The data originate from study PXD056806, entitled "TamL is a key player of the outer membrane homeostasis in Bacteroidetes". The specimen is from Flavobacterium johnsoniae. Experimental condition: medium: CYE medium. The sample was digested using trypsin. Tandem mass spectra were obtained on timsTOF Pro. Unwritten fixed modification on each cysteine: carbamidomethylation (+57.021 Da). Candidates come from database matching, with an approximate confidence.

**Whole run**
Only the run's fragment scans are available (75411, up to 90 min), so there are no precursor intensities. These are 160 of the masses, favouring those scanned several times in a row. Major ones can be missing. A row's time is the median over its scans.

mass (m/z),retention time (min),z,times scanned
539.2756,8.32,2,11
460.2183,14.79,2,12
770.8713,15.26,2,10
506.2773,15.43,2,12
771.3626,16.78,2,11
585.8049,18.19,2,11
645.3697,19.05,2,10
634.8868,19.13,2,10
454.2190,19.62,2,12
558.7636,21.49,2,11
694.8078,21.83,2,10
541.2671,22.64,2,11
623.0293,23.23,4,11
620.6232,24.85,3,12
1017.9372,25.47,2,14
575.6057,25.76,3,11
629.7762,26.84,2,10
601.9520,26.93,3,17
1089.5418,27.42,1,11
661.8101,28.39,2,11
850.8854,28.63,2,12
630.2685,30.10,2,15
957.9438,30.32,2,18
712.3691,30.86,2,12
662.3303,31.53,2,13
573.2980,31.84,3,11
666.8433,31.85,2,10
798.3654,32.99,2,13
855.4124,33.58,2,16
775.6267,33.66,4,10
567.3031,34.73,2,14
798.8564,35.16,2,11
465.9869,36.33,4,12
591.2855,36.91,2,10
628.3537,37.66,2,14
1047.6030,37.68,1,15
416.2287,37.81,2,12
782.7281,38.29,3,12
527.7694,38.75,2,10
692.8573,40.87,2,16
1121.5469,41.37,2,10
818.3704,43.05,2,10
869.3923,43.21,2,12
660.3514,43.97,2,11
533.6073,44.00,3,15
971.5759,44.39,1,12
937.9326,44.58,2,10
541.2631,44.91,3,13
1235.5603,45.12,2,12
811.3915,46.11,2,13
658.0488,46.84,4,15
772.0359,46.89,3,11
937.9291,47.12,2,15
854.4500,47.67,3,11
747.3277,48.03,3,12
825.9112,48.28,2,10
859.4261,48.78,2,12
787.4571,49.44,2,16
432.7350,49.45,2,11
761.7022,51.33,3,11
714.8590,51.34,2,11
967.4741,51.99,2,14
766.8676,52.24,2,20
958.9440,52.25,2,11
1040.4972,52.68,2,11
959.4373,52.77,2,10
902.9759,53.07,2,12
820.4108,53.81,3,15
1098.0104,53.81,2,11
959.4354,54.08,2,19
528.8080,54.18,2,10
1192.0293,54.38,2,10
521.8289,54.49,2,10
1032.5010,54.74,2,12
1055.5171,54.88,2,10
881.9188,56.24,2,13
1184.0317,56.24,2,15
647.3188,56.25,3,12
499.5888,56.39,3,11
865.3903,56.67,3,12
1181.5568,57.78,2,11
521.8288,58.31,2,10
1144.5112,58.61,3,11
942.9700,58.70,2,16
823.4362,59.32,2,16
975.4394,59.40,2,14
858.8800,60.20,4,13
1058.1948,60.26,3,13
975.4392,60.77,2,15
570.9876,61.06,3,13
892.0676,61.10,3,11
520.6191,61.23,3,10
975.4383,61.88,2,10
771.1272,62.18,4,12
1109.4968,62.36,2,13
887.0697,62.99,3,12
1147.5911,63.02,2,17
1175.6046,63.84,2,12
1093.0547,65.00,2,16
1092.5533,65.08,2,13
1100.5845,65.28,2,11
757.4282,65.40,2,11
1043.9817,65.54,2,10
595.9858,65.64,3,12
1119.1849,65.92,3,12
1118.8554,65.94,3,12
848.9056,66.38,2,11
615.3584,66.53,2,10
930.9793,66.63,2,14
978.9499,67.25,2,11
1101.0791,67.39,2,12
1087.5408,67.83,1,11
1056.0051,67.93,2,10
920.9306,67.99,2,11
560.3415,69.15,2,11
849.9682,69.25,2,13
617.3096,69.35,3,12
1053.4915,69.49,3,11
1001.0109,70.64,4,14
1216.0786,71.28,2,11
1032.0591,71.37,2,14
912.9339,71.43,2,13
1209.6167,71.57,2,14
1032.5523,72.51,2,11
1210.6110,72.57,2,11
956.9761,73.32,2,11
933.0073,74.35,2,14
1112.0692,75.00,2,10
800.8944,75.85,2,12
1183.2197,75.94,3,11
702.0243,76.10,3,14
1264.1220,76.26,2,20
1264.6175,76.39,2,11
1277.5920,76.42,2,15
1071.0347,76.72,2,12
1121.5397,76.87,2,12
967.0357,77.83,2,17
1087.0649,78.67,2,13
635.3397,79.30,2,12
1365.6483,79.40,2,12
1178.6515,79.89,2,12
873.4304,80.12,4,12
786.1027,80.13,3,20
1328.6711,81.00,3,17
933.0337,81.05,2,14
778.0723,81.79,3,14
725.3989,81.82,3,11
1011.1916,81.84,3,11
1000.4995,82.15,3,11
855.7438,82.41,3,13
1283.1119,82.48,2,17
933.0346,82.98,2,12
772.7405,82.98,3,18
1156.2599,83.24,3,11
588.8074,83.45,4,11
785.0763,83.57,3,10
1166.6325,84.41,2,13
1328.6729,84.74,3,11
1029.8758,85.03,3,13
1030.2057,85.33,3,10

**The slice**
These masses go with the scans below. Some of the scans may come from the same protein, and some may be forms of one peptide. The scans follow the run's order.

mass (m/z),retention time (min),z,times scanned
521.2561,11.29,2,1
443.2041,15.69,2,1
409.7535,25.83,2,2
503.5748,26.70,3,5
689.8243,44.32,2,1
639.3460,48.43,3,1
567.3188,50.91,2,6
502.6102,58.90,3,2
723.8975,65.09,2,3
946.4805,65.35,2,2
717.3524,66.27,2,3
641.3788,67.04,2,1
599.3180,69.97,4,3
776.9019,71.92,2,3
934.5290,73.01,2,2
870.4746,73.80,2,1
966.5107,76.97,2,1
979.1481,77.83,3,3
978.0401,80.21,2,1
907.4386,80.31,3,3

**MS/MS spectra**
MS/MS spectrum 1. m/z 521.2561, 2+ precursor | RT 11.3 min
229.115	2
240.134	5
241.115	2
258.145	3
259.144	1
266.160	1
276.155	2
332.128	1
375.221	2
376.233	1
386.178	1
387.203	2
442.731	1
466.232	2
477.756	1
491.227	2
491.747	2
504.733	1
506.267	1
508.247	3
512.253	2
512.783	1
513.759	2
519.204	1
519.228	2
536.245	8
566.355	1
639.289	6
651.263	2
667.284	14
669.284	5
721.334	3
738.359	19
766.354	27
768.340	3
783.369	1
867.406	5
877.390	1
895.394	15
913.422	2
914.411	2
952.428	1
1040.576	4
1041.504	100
Possible sequences: {"RSYEMVEK": "98%"}
Source protein: Cytochrome c oxidase, subunit III (Fjoh_1660, A5FJD2)
Fragment annotation:
229.115	2	?
240.134	5	?
241.115	2	?
258.145	3	y2-H2O
259.144	1	?
266.160	1	?
276.155	2	y2
332.128	1	?
375.221	2	y3
376.233	1	?
386.178	1	?
387.203	2	?
442.731	1	?
466.232	2	?
477.756	1	?
491.227	2	?
491.747	2	?
504.733	1	?
506.267	1	y4
508.247	3	a4
512.253	2	precursor-H2O^2
512.783	1	?
513.759	2	?
519.204	1	?
519.228	2	?
536.245	8	b4
566.355	1	?
639.289	6	a5
651.263	2	?
667.284	14	b5
669.284	5	?
721.334	3	?
738.359	19	a6
766.354	27	b6
768.340	3	?
783.369	1	?
867.406	5	a7
877.390	1	b7-H2O
895.394	15	b7
913.422	2	?
914.411	2	?
952.428	1	?
1040.576	4	?
1041.504	100	precursor

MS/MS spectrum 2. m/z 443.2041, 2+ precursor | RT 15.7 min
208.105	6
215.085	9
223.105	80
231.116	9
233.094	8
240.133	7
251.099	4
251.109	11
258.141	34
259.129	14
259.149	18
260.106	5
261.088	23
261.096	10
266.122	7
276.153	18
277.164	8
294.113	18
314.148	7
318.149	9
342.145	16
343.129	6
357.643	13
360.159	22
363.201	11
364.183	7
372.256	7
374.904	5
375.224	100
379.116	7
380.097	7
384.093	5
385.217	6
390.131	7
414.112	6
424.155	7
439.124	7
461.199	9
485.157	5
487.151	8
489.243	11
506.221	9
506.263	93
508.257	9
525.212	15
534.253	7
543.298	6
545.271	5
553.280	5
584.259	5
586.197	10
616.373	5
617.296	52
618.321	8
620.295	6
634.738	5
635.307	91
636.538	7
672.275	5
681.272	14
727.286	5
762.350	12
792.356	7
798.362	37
Compared with scan 1, this peptide measures about 156.10 Da lighter. The peaks in common include that scan's y2, y3 and y4.
Possible sequences: {"SYEMVEK": "98%"}
Source protein: Cytochrome c oxidase, subunit III (Fjoh_1660, A5FJD2)
Fragment annotation:
208.105	6	?
215.085	9	?
223.105	80	a2
231.116	9	MV internal
233.094	8	b2-H2O
240.133	7	?
251.099	4	b2
251.109	11	?
258.141	34	y2-H2O
259.129	14	y2-NH3
259.149	18	?
260.106	5	?
261.088	23	EM internal
261.096	10	?
266.122	7	?
276.153	18	y2
277.164	8	?
294.113	18	?
314.148	7	?
318.149	9	?
342.145	16	EMV-H2O internal
343.129	6	?
357.643	13	?
360.159	22	EMV internal
363.201	11	?
364.183	7	?
372.256	7	?
374.904	5	?
375.224	100	y3
379.116	7	?
380.097	7	?
384.093	5	?
385.217	6	?
390.131	7	?
414.112	6	?
424.155	7	?
439.124	7	?
461.199	9	?
485.157	5	?
487.151	8	?
489.243	11	y4-NH3
506.221	9	?
506.263	93	y4
508.257	9	?
525.212	15	?
534.253	7	?
543.298	6	?
545.271	5	?
553.280	5	?
584.259	5	?
586.197	10	?
616.373	5	?
617.296	52	y5-H2O
618.321	8	?
620.295	6	?
634.738	5	?
635.307	91	y5
636.538	7	?
672.275	5	?
681.272	14	?
727.286	5	?
762.350	12	?
792.356	7	?
798.362	37	y6

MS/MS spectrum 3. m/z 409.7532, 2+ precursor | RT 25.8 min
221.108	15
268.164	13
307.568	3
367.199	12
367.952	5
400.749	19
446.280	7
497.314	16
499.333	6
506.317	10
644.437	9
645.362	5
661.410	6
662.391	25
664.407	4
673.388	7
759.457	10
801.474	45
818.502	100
Possible sequences: {"RGVAIFR": "95%"}
Source protein: Scramblase (SAMN05444388_102618, A0A1M5JN72)
Fragment annotation:
221.108	15	?
268.164	13	?
307.568	3	?
367.199	12	?
367.952	5	?
400.749	19	precursor-H2O^2
446.280	7	?
497.314	16	b5
499.333	6	?
506.317	10	y4
644.437	9	?
645.362	5	y6-NH3
661.410	6	?
662.391	25	y6
664.407	4	?
673.388	7	?
759.457	10	?
801.474	45	?
818.502	100	precursor

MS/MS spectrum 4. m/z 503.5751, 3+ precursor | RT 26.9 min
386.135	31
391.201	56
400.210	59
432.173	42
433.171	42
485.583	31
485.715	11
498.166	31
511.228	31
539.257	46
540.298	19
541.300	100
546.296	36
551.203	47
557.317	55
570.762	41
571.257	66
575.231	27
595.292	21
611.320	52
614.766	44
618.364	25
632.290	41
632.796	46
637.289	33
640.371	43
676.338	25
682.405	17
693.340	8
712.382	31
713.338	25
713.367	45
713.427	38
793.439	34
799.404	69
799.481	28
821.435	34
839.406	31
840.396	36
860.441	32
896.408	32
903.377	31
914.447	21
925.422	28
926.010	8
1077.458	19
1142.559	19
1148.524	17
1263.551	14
Possible sequences: no confident match

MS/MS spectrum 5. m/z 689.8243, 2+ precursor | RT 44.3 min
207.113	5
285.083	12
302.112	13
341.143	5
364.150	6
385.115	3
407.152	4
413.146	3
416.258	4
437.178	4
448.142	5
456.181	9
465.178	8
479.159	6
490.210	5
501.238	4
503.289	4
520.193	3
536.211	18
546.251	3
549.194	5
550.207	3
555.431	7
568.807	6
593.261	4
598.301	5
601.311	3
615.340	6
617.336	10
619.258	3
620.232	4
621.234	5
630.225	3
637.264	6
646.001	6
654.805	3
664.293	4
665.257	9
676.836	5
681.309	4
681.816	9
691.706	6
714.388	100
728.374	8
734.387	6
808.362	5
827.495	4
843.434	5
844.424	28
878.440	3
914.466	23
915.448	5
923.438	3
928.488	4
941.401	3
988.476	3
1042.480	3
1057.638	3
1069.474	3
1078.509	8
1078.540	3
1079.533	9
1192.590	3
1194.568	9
Possible sequences: {"WDYAEPNSGLAR": "99%"}
Source protein: Glycoamylase-like domain-containing protein (SAMN05444388_10452, A0A1M5M569)
Fragment annotation:
207.113	5	?
285.083	12	?
302.112	13	b2
341.143	5	EPN internal
364.150	6	YAE internal
385.115	3	?
407.152	4	?
413.146	3	?
416.258	4	y4
437.178	4	a3
448.142	5	?
456.181	9	?
465.178	8	b3
479.159	6	?
490.210	5	?
501.238	4	?
503.289	4	y5
520.193	3	?
536.211	18	b4
546.251	3	?
549.194	5	?
550.207	3	?
555.431	7	?
568.807	6	?
593.261	4	?
598.301	5	?
601.311	3	?
615.340	6	?
617.336	10	y6
619.258	3	?
620.232	4	?
621.234	5	?
630.225	3	?
637.264	6	a5
646.001	6	?
654.805	3	?
664.293	4	?
665.257	9	b5
676.836	5	?
681.309	4	precursor-NH3^2
681.816	9	?
691.706	6	?
714.388	100	y7
728.374	8	?
734.387	6	?
808.362	5	?
827.495	4	?
843.434	5	y8
844.424	28	?
878.440	3	?
914.466	23	y9
915.448	5	?
923.438	3	?
928.488	4	?
941.401	3	?
988.476	3	?
1042.480	3	?
1057.638	3	?
1069.474	3	?
1078.509	8	?
1078.540	3	?
1079.533	9	?
1192.590	3	?
1194.568	9	?

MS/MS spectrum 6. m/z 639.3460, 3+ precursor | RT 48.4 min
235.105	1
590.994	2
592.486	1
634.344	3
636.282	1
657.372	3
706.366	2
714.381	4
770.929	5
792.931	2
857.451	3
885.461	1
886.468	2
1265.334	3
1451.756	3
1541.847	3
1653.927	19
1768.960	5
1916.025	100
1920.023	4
Possible sequences: {"FDILDKNERPAATLQGK": "90%"}
Source protein: Scramblase (SAMN05444388_102618, A0A1M5JN72)
Fragment annotation:
235.105	1	a2
590.994	2	?
592.486	1	?
634.344	3	?
636.282	1	?
657.372	3	?
706.366	2	?
714.381	4	y13^2
770.929	5	y14^2
792.931	2	b14^2
857.451	3	?
885.461	1	b16^2
886.468	2	?
1265.334	3	?
1451.756	3	?
1541.847	3	?
1653.927	19	y15
1768.960	5	y16
1916.025	100	precursor
1920.023	4	?

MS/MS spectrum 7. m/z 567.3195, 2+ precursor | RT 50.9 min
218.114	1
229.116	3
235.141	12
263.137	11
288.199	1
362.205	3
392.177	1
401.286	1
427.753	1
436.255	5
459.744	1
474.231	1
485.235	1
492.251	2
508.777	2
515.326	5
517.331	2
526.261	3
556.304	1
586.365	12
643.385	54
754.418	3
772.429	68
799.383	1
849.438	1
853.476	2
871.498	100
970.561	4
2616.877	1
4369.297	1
Possible sequences: {"YVVEGANLIR": "99%"}
Source protein: Cytochrome c oxidase, subunit III (Fjoh_1660, A5FJD2)
Fragment annotation:
218.114	1	?
229.116	3	VE internal
235.141	12	a2
263.137	11	b2
288.199	1	y2
362.205	3	b3
392.177	1	?
401.286	1	y3
427.753	1	?
436.255	5	y8^2
459.744	1	?
474.231	1	?
485.235	1	?
492.251	2	?
508.777	2	?
515.326	5	y4
517.331	2	?
526.261	3	?
556.304	1	?
586.365	12	y5
643.385	54	y6
754.418	3	y7-H2O
772.429	68	y7
799.383	1	?
849.438	1	?
853.476	2	y8-H2O
871.498	100	y8
970.561	4	y9
2616.877	1	?
4369.297	1	?

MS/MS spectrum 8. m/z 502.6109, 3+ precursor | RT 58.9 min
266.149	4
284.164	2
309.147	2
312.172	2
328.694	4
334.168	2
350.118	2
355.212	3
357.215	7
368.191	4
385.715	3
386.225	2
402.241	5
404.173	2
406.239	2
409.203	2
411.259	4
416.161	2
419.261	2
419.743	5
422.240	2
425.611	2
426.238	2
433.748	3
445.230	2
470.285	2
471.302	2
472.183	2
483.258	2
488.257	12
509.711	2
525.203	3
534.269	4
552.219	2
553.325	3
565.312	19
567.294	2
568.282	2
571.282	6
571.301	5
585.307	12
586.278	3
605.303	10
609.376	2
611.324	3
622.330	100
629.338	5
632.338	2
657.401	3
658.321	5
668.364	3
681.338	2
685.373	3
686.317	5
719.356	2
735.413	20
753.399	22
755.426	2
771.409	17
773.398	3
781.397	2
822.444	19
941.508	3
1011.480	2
Possible sequences: {"LKDMPVSIGYLNR": "99%"}
Source protein: Transcription-repair-coupling factor (mfd, A5FKM8)
Fragment annotation:
266.149	4	?
284.164	2	?
309.147	2	?
312.172	2	?
328.694	4	?
334.168	2	?
350.118	2	?
355.212	3	?
357.215	7	b3
368.191	4	?
385.715	3	?
386.225	2	?
402.241	5	y3
404.173	2	?
406.239	2	?
409.203	2	?
411.259	4	?
416.161	2	?
419.261	2	?
419.743	5	?
422.240	2	?
425.611	2	?
426.238	2	?
433.748	3	b8-H2O^2
445.230	2	?
470.285	2	?
471.302	2	?
472.183	2	?
483.258	2	?
488.257	12	b4
509.711	2	?
525.203	3	?
534.269	4	?
552.219	2	?
553.325	3	?
565.312	19	y4
567.294	2	b5-H2O
568.282	2	b5-NH3
571.282	6	?
571.301	5	?
585.307	12	b5
586.278	3	?
605.303	10	y5-NH3
609.376	2	?
611.324	3	?
622.330	100	y5
629.338	5	?
632.338	2	?
657.401	3	?
658.321	5	?
668.364	3	?
681.338	2	?
685.373	3	?
686.317	5	?
719.356	2	?
735.413	20	y6
753.399	22	b7-H2O
755.426	2	?
771.409	17	b7
773.398	3	?
781.397	2	?
822.444	19	y7
941.508	3	b9
1011.480	2	?

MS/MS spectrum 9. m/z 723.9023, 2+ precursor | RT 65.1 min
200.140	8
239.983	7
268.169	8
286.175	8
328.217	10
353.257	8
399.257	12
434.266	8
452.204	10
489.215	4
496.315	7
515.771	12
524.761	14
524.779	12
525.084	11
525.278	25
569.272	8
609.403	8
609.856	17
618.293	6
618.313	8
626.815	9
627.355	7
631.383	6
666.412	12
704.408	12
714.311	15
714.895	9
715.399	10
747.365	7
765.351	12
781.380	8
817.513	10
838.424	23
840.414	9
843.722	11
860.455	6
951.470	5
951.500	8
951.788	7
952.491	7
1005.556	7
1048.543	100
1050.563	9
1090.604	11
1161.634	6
Possible sequences: {"IATIPIGYADGISR": "90%"}
Source protein: Alanine racemase (Fjoh_1318, A5FKC2)
Fragment annotation:
200.140	8	?
239.983	7	?
268.169	8	b3-H2O
286.175	8	b3
328.217	10	?
353.257	8	?
399.257	12	b4
434.266	8	?
452.204	10	?
489.215	4	?
496.315	7	b5
515.771	12	y10-H2O^2
524.761	14	?
524.779	12	y10^2
525.084	11	?
525.278	25	?
569.272	8	?
609.403	8	b6
609.856	17	?
618.293	6	?
618.313	8	y6
626.815	9	?
627.355	7	?
631.383	6	?
666.412	12	b7
704.408	12	?
714.311	15	?
714.895	9	precursor-H2O^2
715.399	10	precursor-NH3^2
747.365	7	?
765.351	12	?
781.380	8	y7
817.513	10	?
838.424	23	?
840.414	9	?
843.722	11	?
860.455	6	?
951.470	5	?
951.500	8	y9
951.788	7	?
952.491	7	?
1005.556	7	?
1048.543	100	y10
1050.563	9	?
1090.604	11	?
1161.634	6	y11

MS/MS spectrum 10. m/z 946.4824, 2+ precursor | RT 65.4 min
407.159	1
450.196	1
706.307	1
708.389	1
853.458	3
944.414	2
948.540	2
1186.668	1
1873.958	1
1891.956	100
Possible sequences: {"GEYGAVETHGGSLLQFVK": "60%"}
Source protein: Cytochrome c oxidase, subunit III (Fjoh_1660, A5FJD2), if the peptide is right
Fragment annotation:
407.159	1	b4
450.196	1	?
706.307	1	b7
708.389	1	?
853.458	3	y16^2
944.414	2	b9
948.540	2	y9
1186.668	1	y11
1873.958	1	?
1891.956	100	precursor

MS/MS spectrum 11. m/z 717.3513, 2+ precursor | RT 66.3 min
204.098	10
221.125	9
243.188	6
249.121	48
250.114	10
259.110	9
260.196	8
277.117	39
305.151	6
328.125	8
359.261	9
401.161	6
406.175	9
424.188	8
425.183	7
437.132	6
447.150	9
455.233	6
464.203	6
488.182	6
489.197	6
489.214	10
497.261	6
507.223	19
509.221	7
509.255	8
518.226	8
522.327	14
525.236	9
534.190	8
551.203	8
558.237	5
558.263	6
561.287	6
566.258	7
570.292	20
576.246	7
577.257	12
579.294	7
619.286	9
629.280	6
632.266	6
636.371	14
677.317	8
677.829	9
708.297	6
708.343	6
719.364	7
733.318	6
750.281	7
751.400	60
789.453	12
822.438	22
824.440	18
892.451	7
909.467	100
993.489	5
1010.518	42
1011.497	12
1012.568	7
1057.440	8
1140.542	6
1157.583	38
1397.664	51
Possible sequences: {"EFFTSADNYVLK": "99%"}
Source protein: Scramblase (SAMN05444388_102618, A0A1M5JN72)
Fragment annotation:
204.098	10	?
221.125	9	?
243.188	6	?
249.121	48	a2
250.114	10	?
259.110	9	b2-H2O
260.196	8	y2
277.117	39	b2
305.151	6	?
328.125	8	?
359.261	9	y3
401.161	6	?
406.175	9	b3-H2O
424.188	8	b3
425.183	7	?
437.132	6	?
447.150	9	?
455.233	6	y8^2
464.203	6	?
488.182	6	?
489.197	6	?
489.214	10	?
497.261	6	?
507.223	19	b4-H2O
509.221	7	?
509.255	8	?
518.226	8	?
522.327	14	y4
525.236	9	b4
534.190	8	?
551.203	8	?
558.237	5	?
558.263	6	?
561.287	6	?
566.258	7	?
570.292	20	y10-H2O^2
576.246	7	?
577.257	12	?
579.294	7	y10^2
619.286	9	?
629.280	6	?
632.266	6	?
636.371	14	y5
677.317	8	?
677.829	9	?
708.297	6	?
708.343	6	precursor-H2O^2
719.364	7	?
733.318	6	?
750.281	7	?
751.400	60	y6
789.453	12	?
822.438	22	y7
824.440	18	?
892.451	7	y8-NH3
909.467	100	y8
993.489	5	y9-NH3
1010.518	42	y9
1011.497	12	?
1012.568	7	?
1057.440	8	b9-H2O
1140.542	6	y10-NH3
1157.583	38	y10
1397.664	51	?

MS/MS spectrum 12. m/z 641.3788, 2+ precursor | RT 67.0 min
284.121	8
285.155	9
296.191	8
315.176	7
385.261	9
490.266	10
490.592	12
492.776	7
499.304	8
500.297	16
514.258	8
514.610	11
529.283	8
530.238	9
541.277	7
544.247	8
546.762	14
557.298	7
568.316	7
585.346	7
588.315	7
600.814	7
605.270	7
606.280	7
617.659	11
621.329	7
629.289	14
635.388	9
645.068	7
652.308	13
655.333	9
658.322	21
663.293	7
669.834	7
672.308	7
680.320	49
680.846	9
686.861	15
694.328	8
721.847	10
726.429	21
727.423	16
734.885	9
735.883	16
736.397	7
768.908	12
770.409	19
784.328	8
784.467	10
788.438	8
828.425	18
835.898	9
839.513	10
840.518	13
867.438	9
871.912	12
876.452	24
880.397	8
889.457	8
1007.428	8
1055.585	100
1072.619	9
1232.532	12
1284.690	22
Possible sequences: {"LISELNINPIR": "99%"}
Source protein: Alanine racemase (Fjoh_1318, A5FKC2)
Fragment annotation:
284.121	8	?
285.155	9	?
296.191	8	b3-H2O
315.176	7	?
385.261	9	y3
490.266	10	?
490.592	12	?
492.776	7	?
499.304	8	y4
500.297	16	?
514.258	8	?
514.610	11	?
529.283	8	?
530.238	9	?
541.277	7	?
544.247	8	?
546.762	14	?
557.298	7	?
568.316	7	?
585.346	7	?
588.315	7	?
600.814	7	?
605.270	7	?
606.280	7	?
617.659	11	?
621.329	7	?
629.289	14	?
635.388	9	?
645.068	7	?
652.308	13	?
655.333	9	?
658.322	21	?
663.293	7	?
669.834	7	?
672.308	7	?
680.320	49	?
680.846	9	?
686.861	15	?
694.328	8	?
721.847	10	?
726.429	21	y6
727.423	16	?
734.885	9	?
735.883	16	?
736.397	7	?
768.908	12	?
770.409	19	?
784.328	8	?
784.467	10	?
788.438	8	?
828.425	18	?
835.898	9	?
839.513	10	y7
840.518	13	?
867.438	9	?
871.912	12	?
876.452	24	?
880.397	8	?
889.457	8	?
1007.428	8	?
1055.585	100	y9
1072.619	9	?
1232.532	12	?
1284.690	22	?

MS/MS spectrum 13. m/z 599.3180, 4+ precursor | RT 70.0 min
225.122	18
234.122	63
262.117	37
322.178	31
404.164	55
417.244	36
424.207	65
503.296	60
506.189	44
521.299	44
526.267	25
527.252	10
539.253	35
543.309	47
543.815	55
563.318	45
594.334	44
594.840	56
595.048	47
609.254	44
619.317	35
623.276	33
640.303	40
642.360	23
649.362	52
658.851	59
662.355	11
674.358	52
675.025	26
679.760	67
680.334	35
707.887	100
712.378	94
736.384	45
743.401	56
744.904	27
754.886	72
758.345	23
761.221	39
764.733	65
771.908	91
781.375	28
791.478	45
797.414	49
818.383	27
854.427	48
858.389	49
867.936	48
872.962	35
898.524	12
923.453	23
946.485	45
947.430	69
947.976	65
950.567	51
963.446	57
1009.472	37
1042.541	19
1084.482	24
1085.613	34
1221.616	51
Possible sequences: {"NFIKGEYGAVETHGGSLLQFVK": "90%"}
Source protein: Cytochrome c oxidase, subunit III (Fjoh_1660, A5FJD2)
Fragment annotation:
225.122	18	?
234.122	63	a2
262.117	37	b2
322.178	31	?
404.164	55	?
417.244	36	?
424.207	65	?
503.296	60	b4
506.189	44	?
521.299	44	y4
526.267	25	?
527.252	10	?
539.253	35	?
543.309	47	y10^2
543.815	55	y10^2 iso1
563.318	45	?
594.334	44	?
594.840	56	?
595.048	47	precursor-NH3^4
609.254	44	?
619.317	35	?
623.276	33	?
640.303	40	?
642.360	23	?
649.362	52	?
658.851	59	?
662.355	11	?
674.358	52	?
675.025	26	?
679.760	67	?
680.334	35	?
707.887	100	y13^2
712.378	94	?
736.384	45	?
743.401	56	y14^2
744.904	27	?
754.886	72	?
758.345	23	?
761.221	39	?
764.733	65	?
771.908	91	y15^2
781.375	28	?
791.478	45	?
797.414	49	?
818.383	27	?
854.427	48	?
858.389	49	?
867.936	48	?
872.962	35	?
898.524	12	?
923.453	23	?
946.485	45	y18^2
947.430	69	?
947.976	65	?
950.567	51	?
963.446	57	b9-NH3
1009.472	37	?
1042.541	19	?
1084.482	24	?
1085.613	34	y10
1221.616	51	?

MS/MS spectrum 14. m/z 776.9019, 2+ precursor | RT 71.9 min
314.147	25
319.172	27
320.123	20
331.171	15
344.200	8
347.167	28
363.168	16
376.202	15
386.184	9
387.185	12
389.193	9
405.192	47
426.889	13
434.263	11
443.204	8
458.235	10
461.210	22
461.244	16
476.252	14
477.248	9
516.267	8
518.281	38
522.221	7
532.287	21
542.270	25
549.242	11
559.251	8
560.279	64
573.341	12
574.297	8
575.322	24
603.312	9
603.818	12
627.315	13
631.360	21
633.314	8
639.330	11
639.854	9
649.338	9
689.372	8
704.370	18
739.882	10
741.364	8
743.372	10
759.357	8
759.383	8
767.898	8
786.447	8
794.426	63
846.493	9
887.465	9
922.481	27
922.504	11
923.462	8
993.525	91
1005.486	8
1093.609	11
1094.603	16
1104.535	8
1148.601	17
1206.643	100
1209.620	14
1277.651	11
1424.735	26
Possible sequences: {"GAFAGGVAQYLIEEK": "99%"}
Source protein: Patatin-like phospholipase (SAMN05444388_11056, A0A1M5SML5)
Fragment annotation:
314.147	25	?
319.172	27	a4
320.123	20	?
331.171	15	?
344.200	8	?
347.167	28	b4
363.168	16	?
376.202	15	?
386.184	9	b5-H2O
387.185	12	y3-H2O
389.193	9	?
405.192	47	y3
426.889	13	?
434.263	11	?
443.204	8	b6-H2O
458.235	10	?
461.210	22	b6
461.244	16	?
476.252	14	?
477.248	9	?
516.267	8	?
518.281	38	y4
522.221	7	?
532.287	21	a7
542.270	25	b7-H2O
549.242	11	?
559.251	8	?
560.279	64	b7
573.341	12	?
574.297	8	?
575.322	24	y10^2
603.312	9	?
603.818	12	y11^2
627.315	13	?
631.360	21	y5
633.314	8	?
639.330	11	y12^2
639.854	9	?
649.338	9	?
689.372	8	?
704.370	18	y13-NH3^2
739.882	10	y14-NH3^2
741.364	8	b9-H2O
743.372	10	?
759.357	8	?
759.383	8	b9
767.898	8	precursor-H2O^2
786.447	8	?
794.426	63	y6
846.493	9	?
887.465	9	?
922.481	27	y7
922.504	11	?
923.462	8	?
993.525	91	y8
1005.486	8	?
1093.609	11	?
1094.603	16	?
1104.535	8	?
1148.601	17	b12
1206.643	100	y11
1209.620	14	?
1277.651	11	b13
1424.735	26	y13

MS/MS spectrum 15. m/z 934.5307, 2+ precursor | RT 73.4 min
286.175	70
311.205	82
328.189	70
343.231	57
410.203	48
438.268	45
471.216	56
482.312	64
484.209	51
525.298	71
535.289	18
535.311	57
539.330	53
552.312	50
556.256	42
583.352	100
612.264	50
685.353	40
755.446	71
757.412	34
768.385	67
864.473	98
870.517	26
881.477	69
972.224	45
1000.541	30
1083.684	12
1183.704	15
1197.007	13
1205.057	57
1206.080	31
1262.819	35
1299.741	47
Possible sequences: {"TIAANVDTLTLTATPIPR": "90%"}
Source protein: Transcription-repair-coupling factor (mfd, A5FKM8)
Fragment annotation:
286.175	70	b3
311.205	82	?
328.189	70	?
343.231	57	?
410.203	48	?
438.268	45	?
471.216	56	?
482.312	64	y4
484.209	51	?
525.298	71	?
535.289	18	?
535.311	57	?
539.330	53	?
552.312	50	b6-H2O
556.256	42	?
583.352	100	y5
612.264	50	?
685.353	40	b7
755.446	71	y7
757.412	34	?
768.385	67	b8-H2O
864.473	98	?
870.517	26	?
881.477	69	b9-H2O
972.224	45	?
1000.541	30	b10
1083.684	12	?
1183.704	15	y11
1197.007	13	?
1205.057	57	?
1206.080	31	?
1262.819	35	?
1299.741	47	?

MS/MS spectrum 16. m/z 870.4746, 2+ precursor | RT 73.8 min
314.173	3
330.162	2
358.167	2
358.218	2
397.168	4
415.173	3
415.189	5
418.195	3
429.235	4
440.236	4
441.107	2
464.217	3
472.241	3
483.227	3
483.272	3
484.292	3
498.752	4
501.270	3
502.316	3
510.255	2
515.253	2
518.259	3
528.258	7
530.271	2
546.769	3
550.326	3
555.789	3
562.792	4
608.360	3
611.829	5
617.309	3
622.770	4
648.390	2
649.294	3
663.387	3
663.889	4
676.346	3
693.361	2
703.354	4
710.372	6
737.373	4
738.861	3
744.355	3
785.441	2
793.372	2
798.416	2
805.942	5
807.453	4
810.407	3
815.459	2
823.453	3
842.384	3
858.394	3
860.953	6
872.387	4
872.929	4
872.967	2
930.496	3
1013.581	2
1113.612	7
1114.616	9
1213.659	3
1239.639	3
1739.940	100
Possible sequences: {"EGIDIVTINHFNVLR": "99%"}
Source protein: Patatin-like phospholipase (SAMN05444388_11056, A0A1M5SML5)
Fragment annotation:
314.173	3	?
330.162	2	?
358.167	2	?
358.218	2	?
397.168	4	b4-H2O
415.173	3	?
415.189	5	b4
418.195	3	?
429.235	4	?
440.236	4	?
441.107	2	?
464.217	3	?
472.241	3	?
483.227	3	?
483.272	3	?
484.292	3	y4-NH3
498.752	4	?
501.270	3	?
502.316	3	?
510.255	2	b5-H2O
515.253	2	?
518.259	3	?
528.258	7	b5
530.271	2	?
546.769	3	?
550.326	3	?
555.789	3	?
562.792	4	?
608.360	3	?
611.829	5	?
617.309	3	?
622.770	4	?
648.390	2	y5
649.294	3	?
663.387	3	y11^2
663.889	4	y11^2 iso1
676.346	3	?
693.361	2	?
703.354	4	?
710.372	6	b7-H2O
737.373	4	?
738.861	3	?
744.355	3	?
785.441	2	y6
793.372	2	?
798.416	2	?
805.942	5	y14^2
807.453	4	?
810.407	3	?
815.459	2	?
823.453	3	b8-H2O
842.384	3	?
858.394	3	?
860.953	6	?
872.387	4	?
872.929	4	?
872.967	2	?
930.496	3	?
1013.581	2	?
1113.612	7	y9
1114.616	9	y9 iso1
1213.659	3	?
1239.639	3	b11
1739.940	100	precursor

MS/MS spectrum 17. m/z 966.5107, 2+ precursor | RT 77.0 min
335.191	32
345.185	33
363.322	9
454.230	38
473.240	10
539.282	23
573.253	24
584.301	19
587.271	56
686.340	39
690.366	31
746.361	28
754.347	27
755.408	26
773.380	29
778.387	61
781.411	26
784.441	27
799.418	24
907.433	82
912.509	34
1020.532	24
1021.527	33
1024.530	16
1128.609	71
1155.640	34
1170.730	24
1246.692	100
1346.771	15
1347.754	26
Possible sequences: {"GATEIDVIILETEVNTSK": "90%"}
Source protein: Patatin-like phospholipase (SAMN05444388_11056, A0A1M5SML5)
Fragment annotation:
335.191	32	y3
345.185	33	?
363.322	9	?
454.230	38	b5-H2O
473.240	10	?
539.282	23	?
573.253	24	?
584.301	19	?
587.271	56	b6
686.340	39	b7
690.366	31	?
746.361	28	?
754.347	27	?
755.408	26	?
773.380	29	?
778.387	61	y7
781.411	26	b8-H2O
784.441	27	?
799.418	24	b8
907.433	82	y8
912.509	34	b9
1020.532	24	y9
1021.527	33	?
1024.530	16	?
1128.609	71	?
1155.640	34	?
1170.730	24	?
1246.692	100	y11
1346.771	15	?
1347.754	26	?

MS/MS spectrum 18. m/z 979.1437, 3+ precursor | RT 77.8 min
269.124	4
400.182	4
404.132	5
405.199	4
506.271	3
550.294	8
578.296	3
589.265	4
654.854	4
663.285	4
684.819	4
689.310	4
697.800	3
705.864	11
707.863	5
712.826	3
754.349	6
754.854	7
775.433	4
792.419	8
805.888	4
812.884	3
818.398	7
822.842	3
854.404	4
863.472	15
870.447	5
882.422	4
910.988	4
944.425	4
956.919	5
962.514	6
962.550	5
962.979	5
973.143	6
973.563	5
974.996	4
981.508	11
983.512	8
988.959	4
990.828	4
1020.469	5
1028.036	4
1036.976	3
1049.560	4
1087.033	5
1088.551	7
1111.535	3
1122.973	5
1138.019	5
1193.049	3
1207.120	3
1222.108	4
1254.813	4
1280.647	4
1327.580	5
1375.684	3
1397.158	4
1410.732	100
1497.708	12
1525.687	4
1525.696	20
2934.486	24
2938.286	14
Possible sequences: {"SKTTWFMEDAQSLPTYSVAEIQAGFK": "90%"}
Source protein: Cytochrome c oxidase, subunit III (Fjoh_1660, A5FJD2)
Fragment annotation:
269.124	4	?
400.182	4	?
404.132	5	?
405.199	4	?
506.271	3	?
550.294	8	y5
578.296	3	?
589.265	4	?
654.854	4	?
663.285	4	b11^2
684.819	4	?
689.310	4	?
697.800	3	b12-H2O^2
705.864	11	y13^2
707.863	5	?
712.826	3	?
754.349	6	b13-H2O^2
754.854	7	b13-H2O^2 iso1
775.433	4	?
792.419	8	y7
805.888	4	?
812.884	3	?
818.398	7	?
822.842	3	?
854.404	4	?
863.472	15	y8
870.447	5	?
882.422	4	b7
910.988	4	?
944.425	4	?
956.919	5	?
962.514	6	y9
962.550	5	?
962.979	5	y18^2
973.143	6	precursor-H2O^3
973.563	5	?
974.996	4	?
981.508	11	?
983.512	8	?
988.959	4	?
990.828	4	?
1020.469	5	?
1028.036	4	?
1036.976	3	b18^2
1049.560	4	y10
1087.033	5	?
1088.551	7	?
1111.535	3	?
1122.973	5	?
1138.019	5	?
1193.049	3	?
1207.120	3	?
1222.108	4	?
1254.813	4	?
1280.647	4	?
1327.580	5	?
1375.684	3	?
1397.158	4	?
1410.732	100	y13
1497.708	12	?
1525.687	4	?
1525.696	20	b13
2934.486	24	?
2938.286	14	?

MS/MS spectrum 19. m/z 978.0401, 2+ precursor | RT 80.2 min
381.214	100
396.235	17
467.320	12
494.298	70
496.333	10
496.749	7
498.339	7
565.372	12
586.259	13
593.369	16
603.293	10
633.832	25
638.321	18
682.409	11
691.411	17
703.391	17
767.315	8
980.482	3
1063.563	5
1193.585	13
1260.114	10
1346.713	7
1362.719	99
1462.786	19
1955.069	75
Possible sequences: {"[Gln->pyro-Glu]-QVAVLVPTTILAYQHYR": "90%"}
Source protein: Transcription-repair-coupling factor (mfd, A5FKM8)
Fragment annotation:
381.214	100	b4
396.235	17	?
467.320	12	?
494.298	70	b5
496.333	10	?
496.749	7	?
498.339	7	?
565.372	12	a6
586.259	13	?
593.369	16	b6
603.293	10	y4
633.832	25	?
638.321	18	?
682.409	11	?
691.411	17	?
703.391	17	?
767.315	8	?
980.482	3	?
1063.563	5	y8
1193.585	13	?
1260.114	10	?
1346.713	7	?
1362.719	99	y11
1462.786	19	?
1955.069	75	precursor

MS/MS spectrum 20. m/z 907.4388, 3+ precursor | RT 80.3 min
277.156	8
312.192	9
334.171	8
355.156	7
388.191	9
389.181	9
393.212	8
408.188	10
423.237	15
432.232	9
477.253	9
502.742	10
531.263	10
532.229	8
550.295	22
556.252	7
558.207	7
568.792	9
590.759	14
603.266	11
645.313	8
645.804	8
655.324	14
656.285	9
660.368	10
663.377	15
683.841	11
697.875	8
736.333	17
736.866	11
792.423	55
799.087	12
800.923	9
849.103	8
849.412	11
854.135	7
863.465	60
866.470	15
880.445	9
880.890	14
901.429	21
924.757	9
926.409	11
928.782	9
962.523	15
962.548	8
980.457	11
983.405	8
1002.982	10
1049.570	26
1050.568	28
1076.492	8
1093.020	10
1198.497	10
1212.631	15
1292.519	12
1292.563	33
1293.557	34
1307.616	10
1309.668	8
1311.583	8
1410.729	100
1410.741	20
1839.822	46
Relative to scan 18, the neutral mass is about 215.11 Da lighter. Shared peaks include that scan's y5, y7, y8, y9, y10 and y13.
Possible sequences: {"TTWFMEDAQSLPTYSVAEIQAGFK": "90%"}
Source protein: Cytochrome c oxidase, subunit III (Fjoh_1660, A5FJD2)
Fragment annotation:
277.156	8	y2-NH3
312.192	9	LPT internal
334.171	8	y3-NH3
355.156	7	?
388.191	9	?
389.181	9	b3
393.212	8	?
408.188	10	?
423.237	15	y8-H2O^2
432.232	9	y8^2
477.253	9	?
502.742	10	?
531.263	10	?
532.229	8	?
550.295	22	y5
556.252	7	?
558.207	7	?
568.792	9	?
590.759	14	?
603.266	11	?
645.313	8	?
645.804	8	?
655.324	14	?
656.285	9	?
660.368	10	?
663.377	15	y6
683.841	11	?
697.875	8	?
736.333	17	?
736.866	11	?
792.423	55	y7
799.087	12	?
800.923	9	?
849.103	8	?
849.412	11	?
854.135	7	?
863.465	60	y8
866.470	15	?
880.445	9	?
880.890	14	?
901.429	21	precursor-H2O^3
924.757	9	?
926.409	11	?
928.782	9	?
962.523	15	y9
962.548	8	?
980.457	11	?
983.405	8	?
1002.982	10	?
1049.570	26	y10
1050.568	28	y10 iso1
1076.492	8	?
1093.020	10	y20^2
1198.497	10	?
1212.631	15	y11
1292.519	12	?
1292.563	33	b11-H2O
1293.557	34	b11-NH3
1307.616	10	?
1309.668	8	?
1311.583	8	?
1410.729	100	y13
1410.741	20	?
1839.822	46	b16-H2O

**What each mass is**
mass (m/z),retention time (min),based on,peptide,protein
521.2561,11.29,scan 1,RSYEMVEK,"Cytochrome c oxidase, subunit III (A5FJD2)"
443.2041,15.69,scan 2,SYEMVEK,"Cytochrome c oxidase, subunit III (A5FJD2)"
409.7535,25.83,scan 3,RGVAIFR,Scramblase (A0A1M5JN72)
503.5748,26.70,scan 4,unknown,-
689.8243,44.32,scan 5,WDYAEPNSGLAR,Glycoamylase-like domain-containing protein (A0A1M5M569)
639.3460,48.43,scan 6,FDILDKNERPAATLQGK,Scramblase (A0A1M5JN72)
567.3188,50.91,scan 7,YVVEGANLIR,"Cytochrome c oxidase, subunit III (A5FJD2)"
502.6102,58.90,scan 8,LKDMPVSIGYLNR,mfd
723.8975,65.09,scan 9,IATIPIGYADGISR,Alanine racemase (A5FKC2)
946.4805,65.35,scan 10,GEYGAVETHGGSLLQFVK (uncertain),"Cytochrome c oxidase, subunit III (A5FJD2), if the peptide is right"
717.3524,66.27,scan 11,EFFTSADNYVLK,Scramblase (A0A1M5JN72)
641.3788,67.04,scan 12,LISELNINPIR,Alanine racemase (A5FKC2)
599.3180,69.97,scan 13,NFIKGEYGAVETHGGSLLQFVK,"Cytochrome c oxidase, subunit III (A5FJD2)"
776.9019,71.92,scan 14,GAFAGGVAQYLIEEK,Patatin-like phospholipase (A0A1M5SML5)
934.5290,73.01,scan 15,TIAANVDTLTLTATPIPR,mfd
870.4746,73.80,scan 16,EGIDIVTINHFNVLR,Patatin-like phospholipase (A0A1M5SML5)
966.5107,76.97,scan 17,GATEIDVIILETEVNTSK,Patatin-like phospholipase (A0A1M5SML5)
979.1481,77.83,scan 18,SKTTWFMEDAQSLPTYSVAEIQAGFK,"Cytochrome c oxidase, subunit III (A5FJD2)"
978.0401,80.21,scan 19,[Gln->pyro-Glu]-QVAVLVPTTILAYQHYR,mfd
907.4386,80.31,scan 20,TTWFMEDAQSLPTYSVAEIQAGFK,"Cytochrome c oxidase, subunit III (A5FJD2)"

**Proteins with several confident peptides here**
- Scans 1, 2, 7, 13, 18 and 20: 6 peptides of Cytochrome c oxidase, subunit III (Fjoh_1660, A5FJD2). These scans cover residues 138-159, 184-209, 244-253 and 299-306 of its 328 residues. Scan 10 may belong here too.
- Scans 3, 6 and 11: 3 peptides of Scramblase (SAMN05444388_102618, A0A1M5JN72). These scans cover residues 79-85, 112-128 and 156-167 of its 195 residues.
- Scans 8, 15 and 19: 3 peptides of Transcription-repair-coupling factor (mfd, A5FKM8). These scans cover residues 612-628, 634-646 and 705-722 of its 1121 residues.
- Scans 9 and 12: 2 peptides of Alanine racemase (Fjoh_1318, A5FKC2). These scans cover residues 646-656 and 730-743 of its 822 residues.
- Scans 14, 16 and 17: 3 peptides of Patatin-like phospholipase (SAMN05444388_11056, A0A1M5SML5). These scans cover residues 13-27, 79-93 and 198-215 of its 302 residues.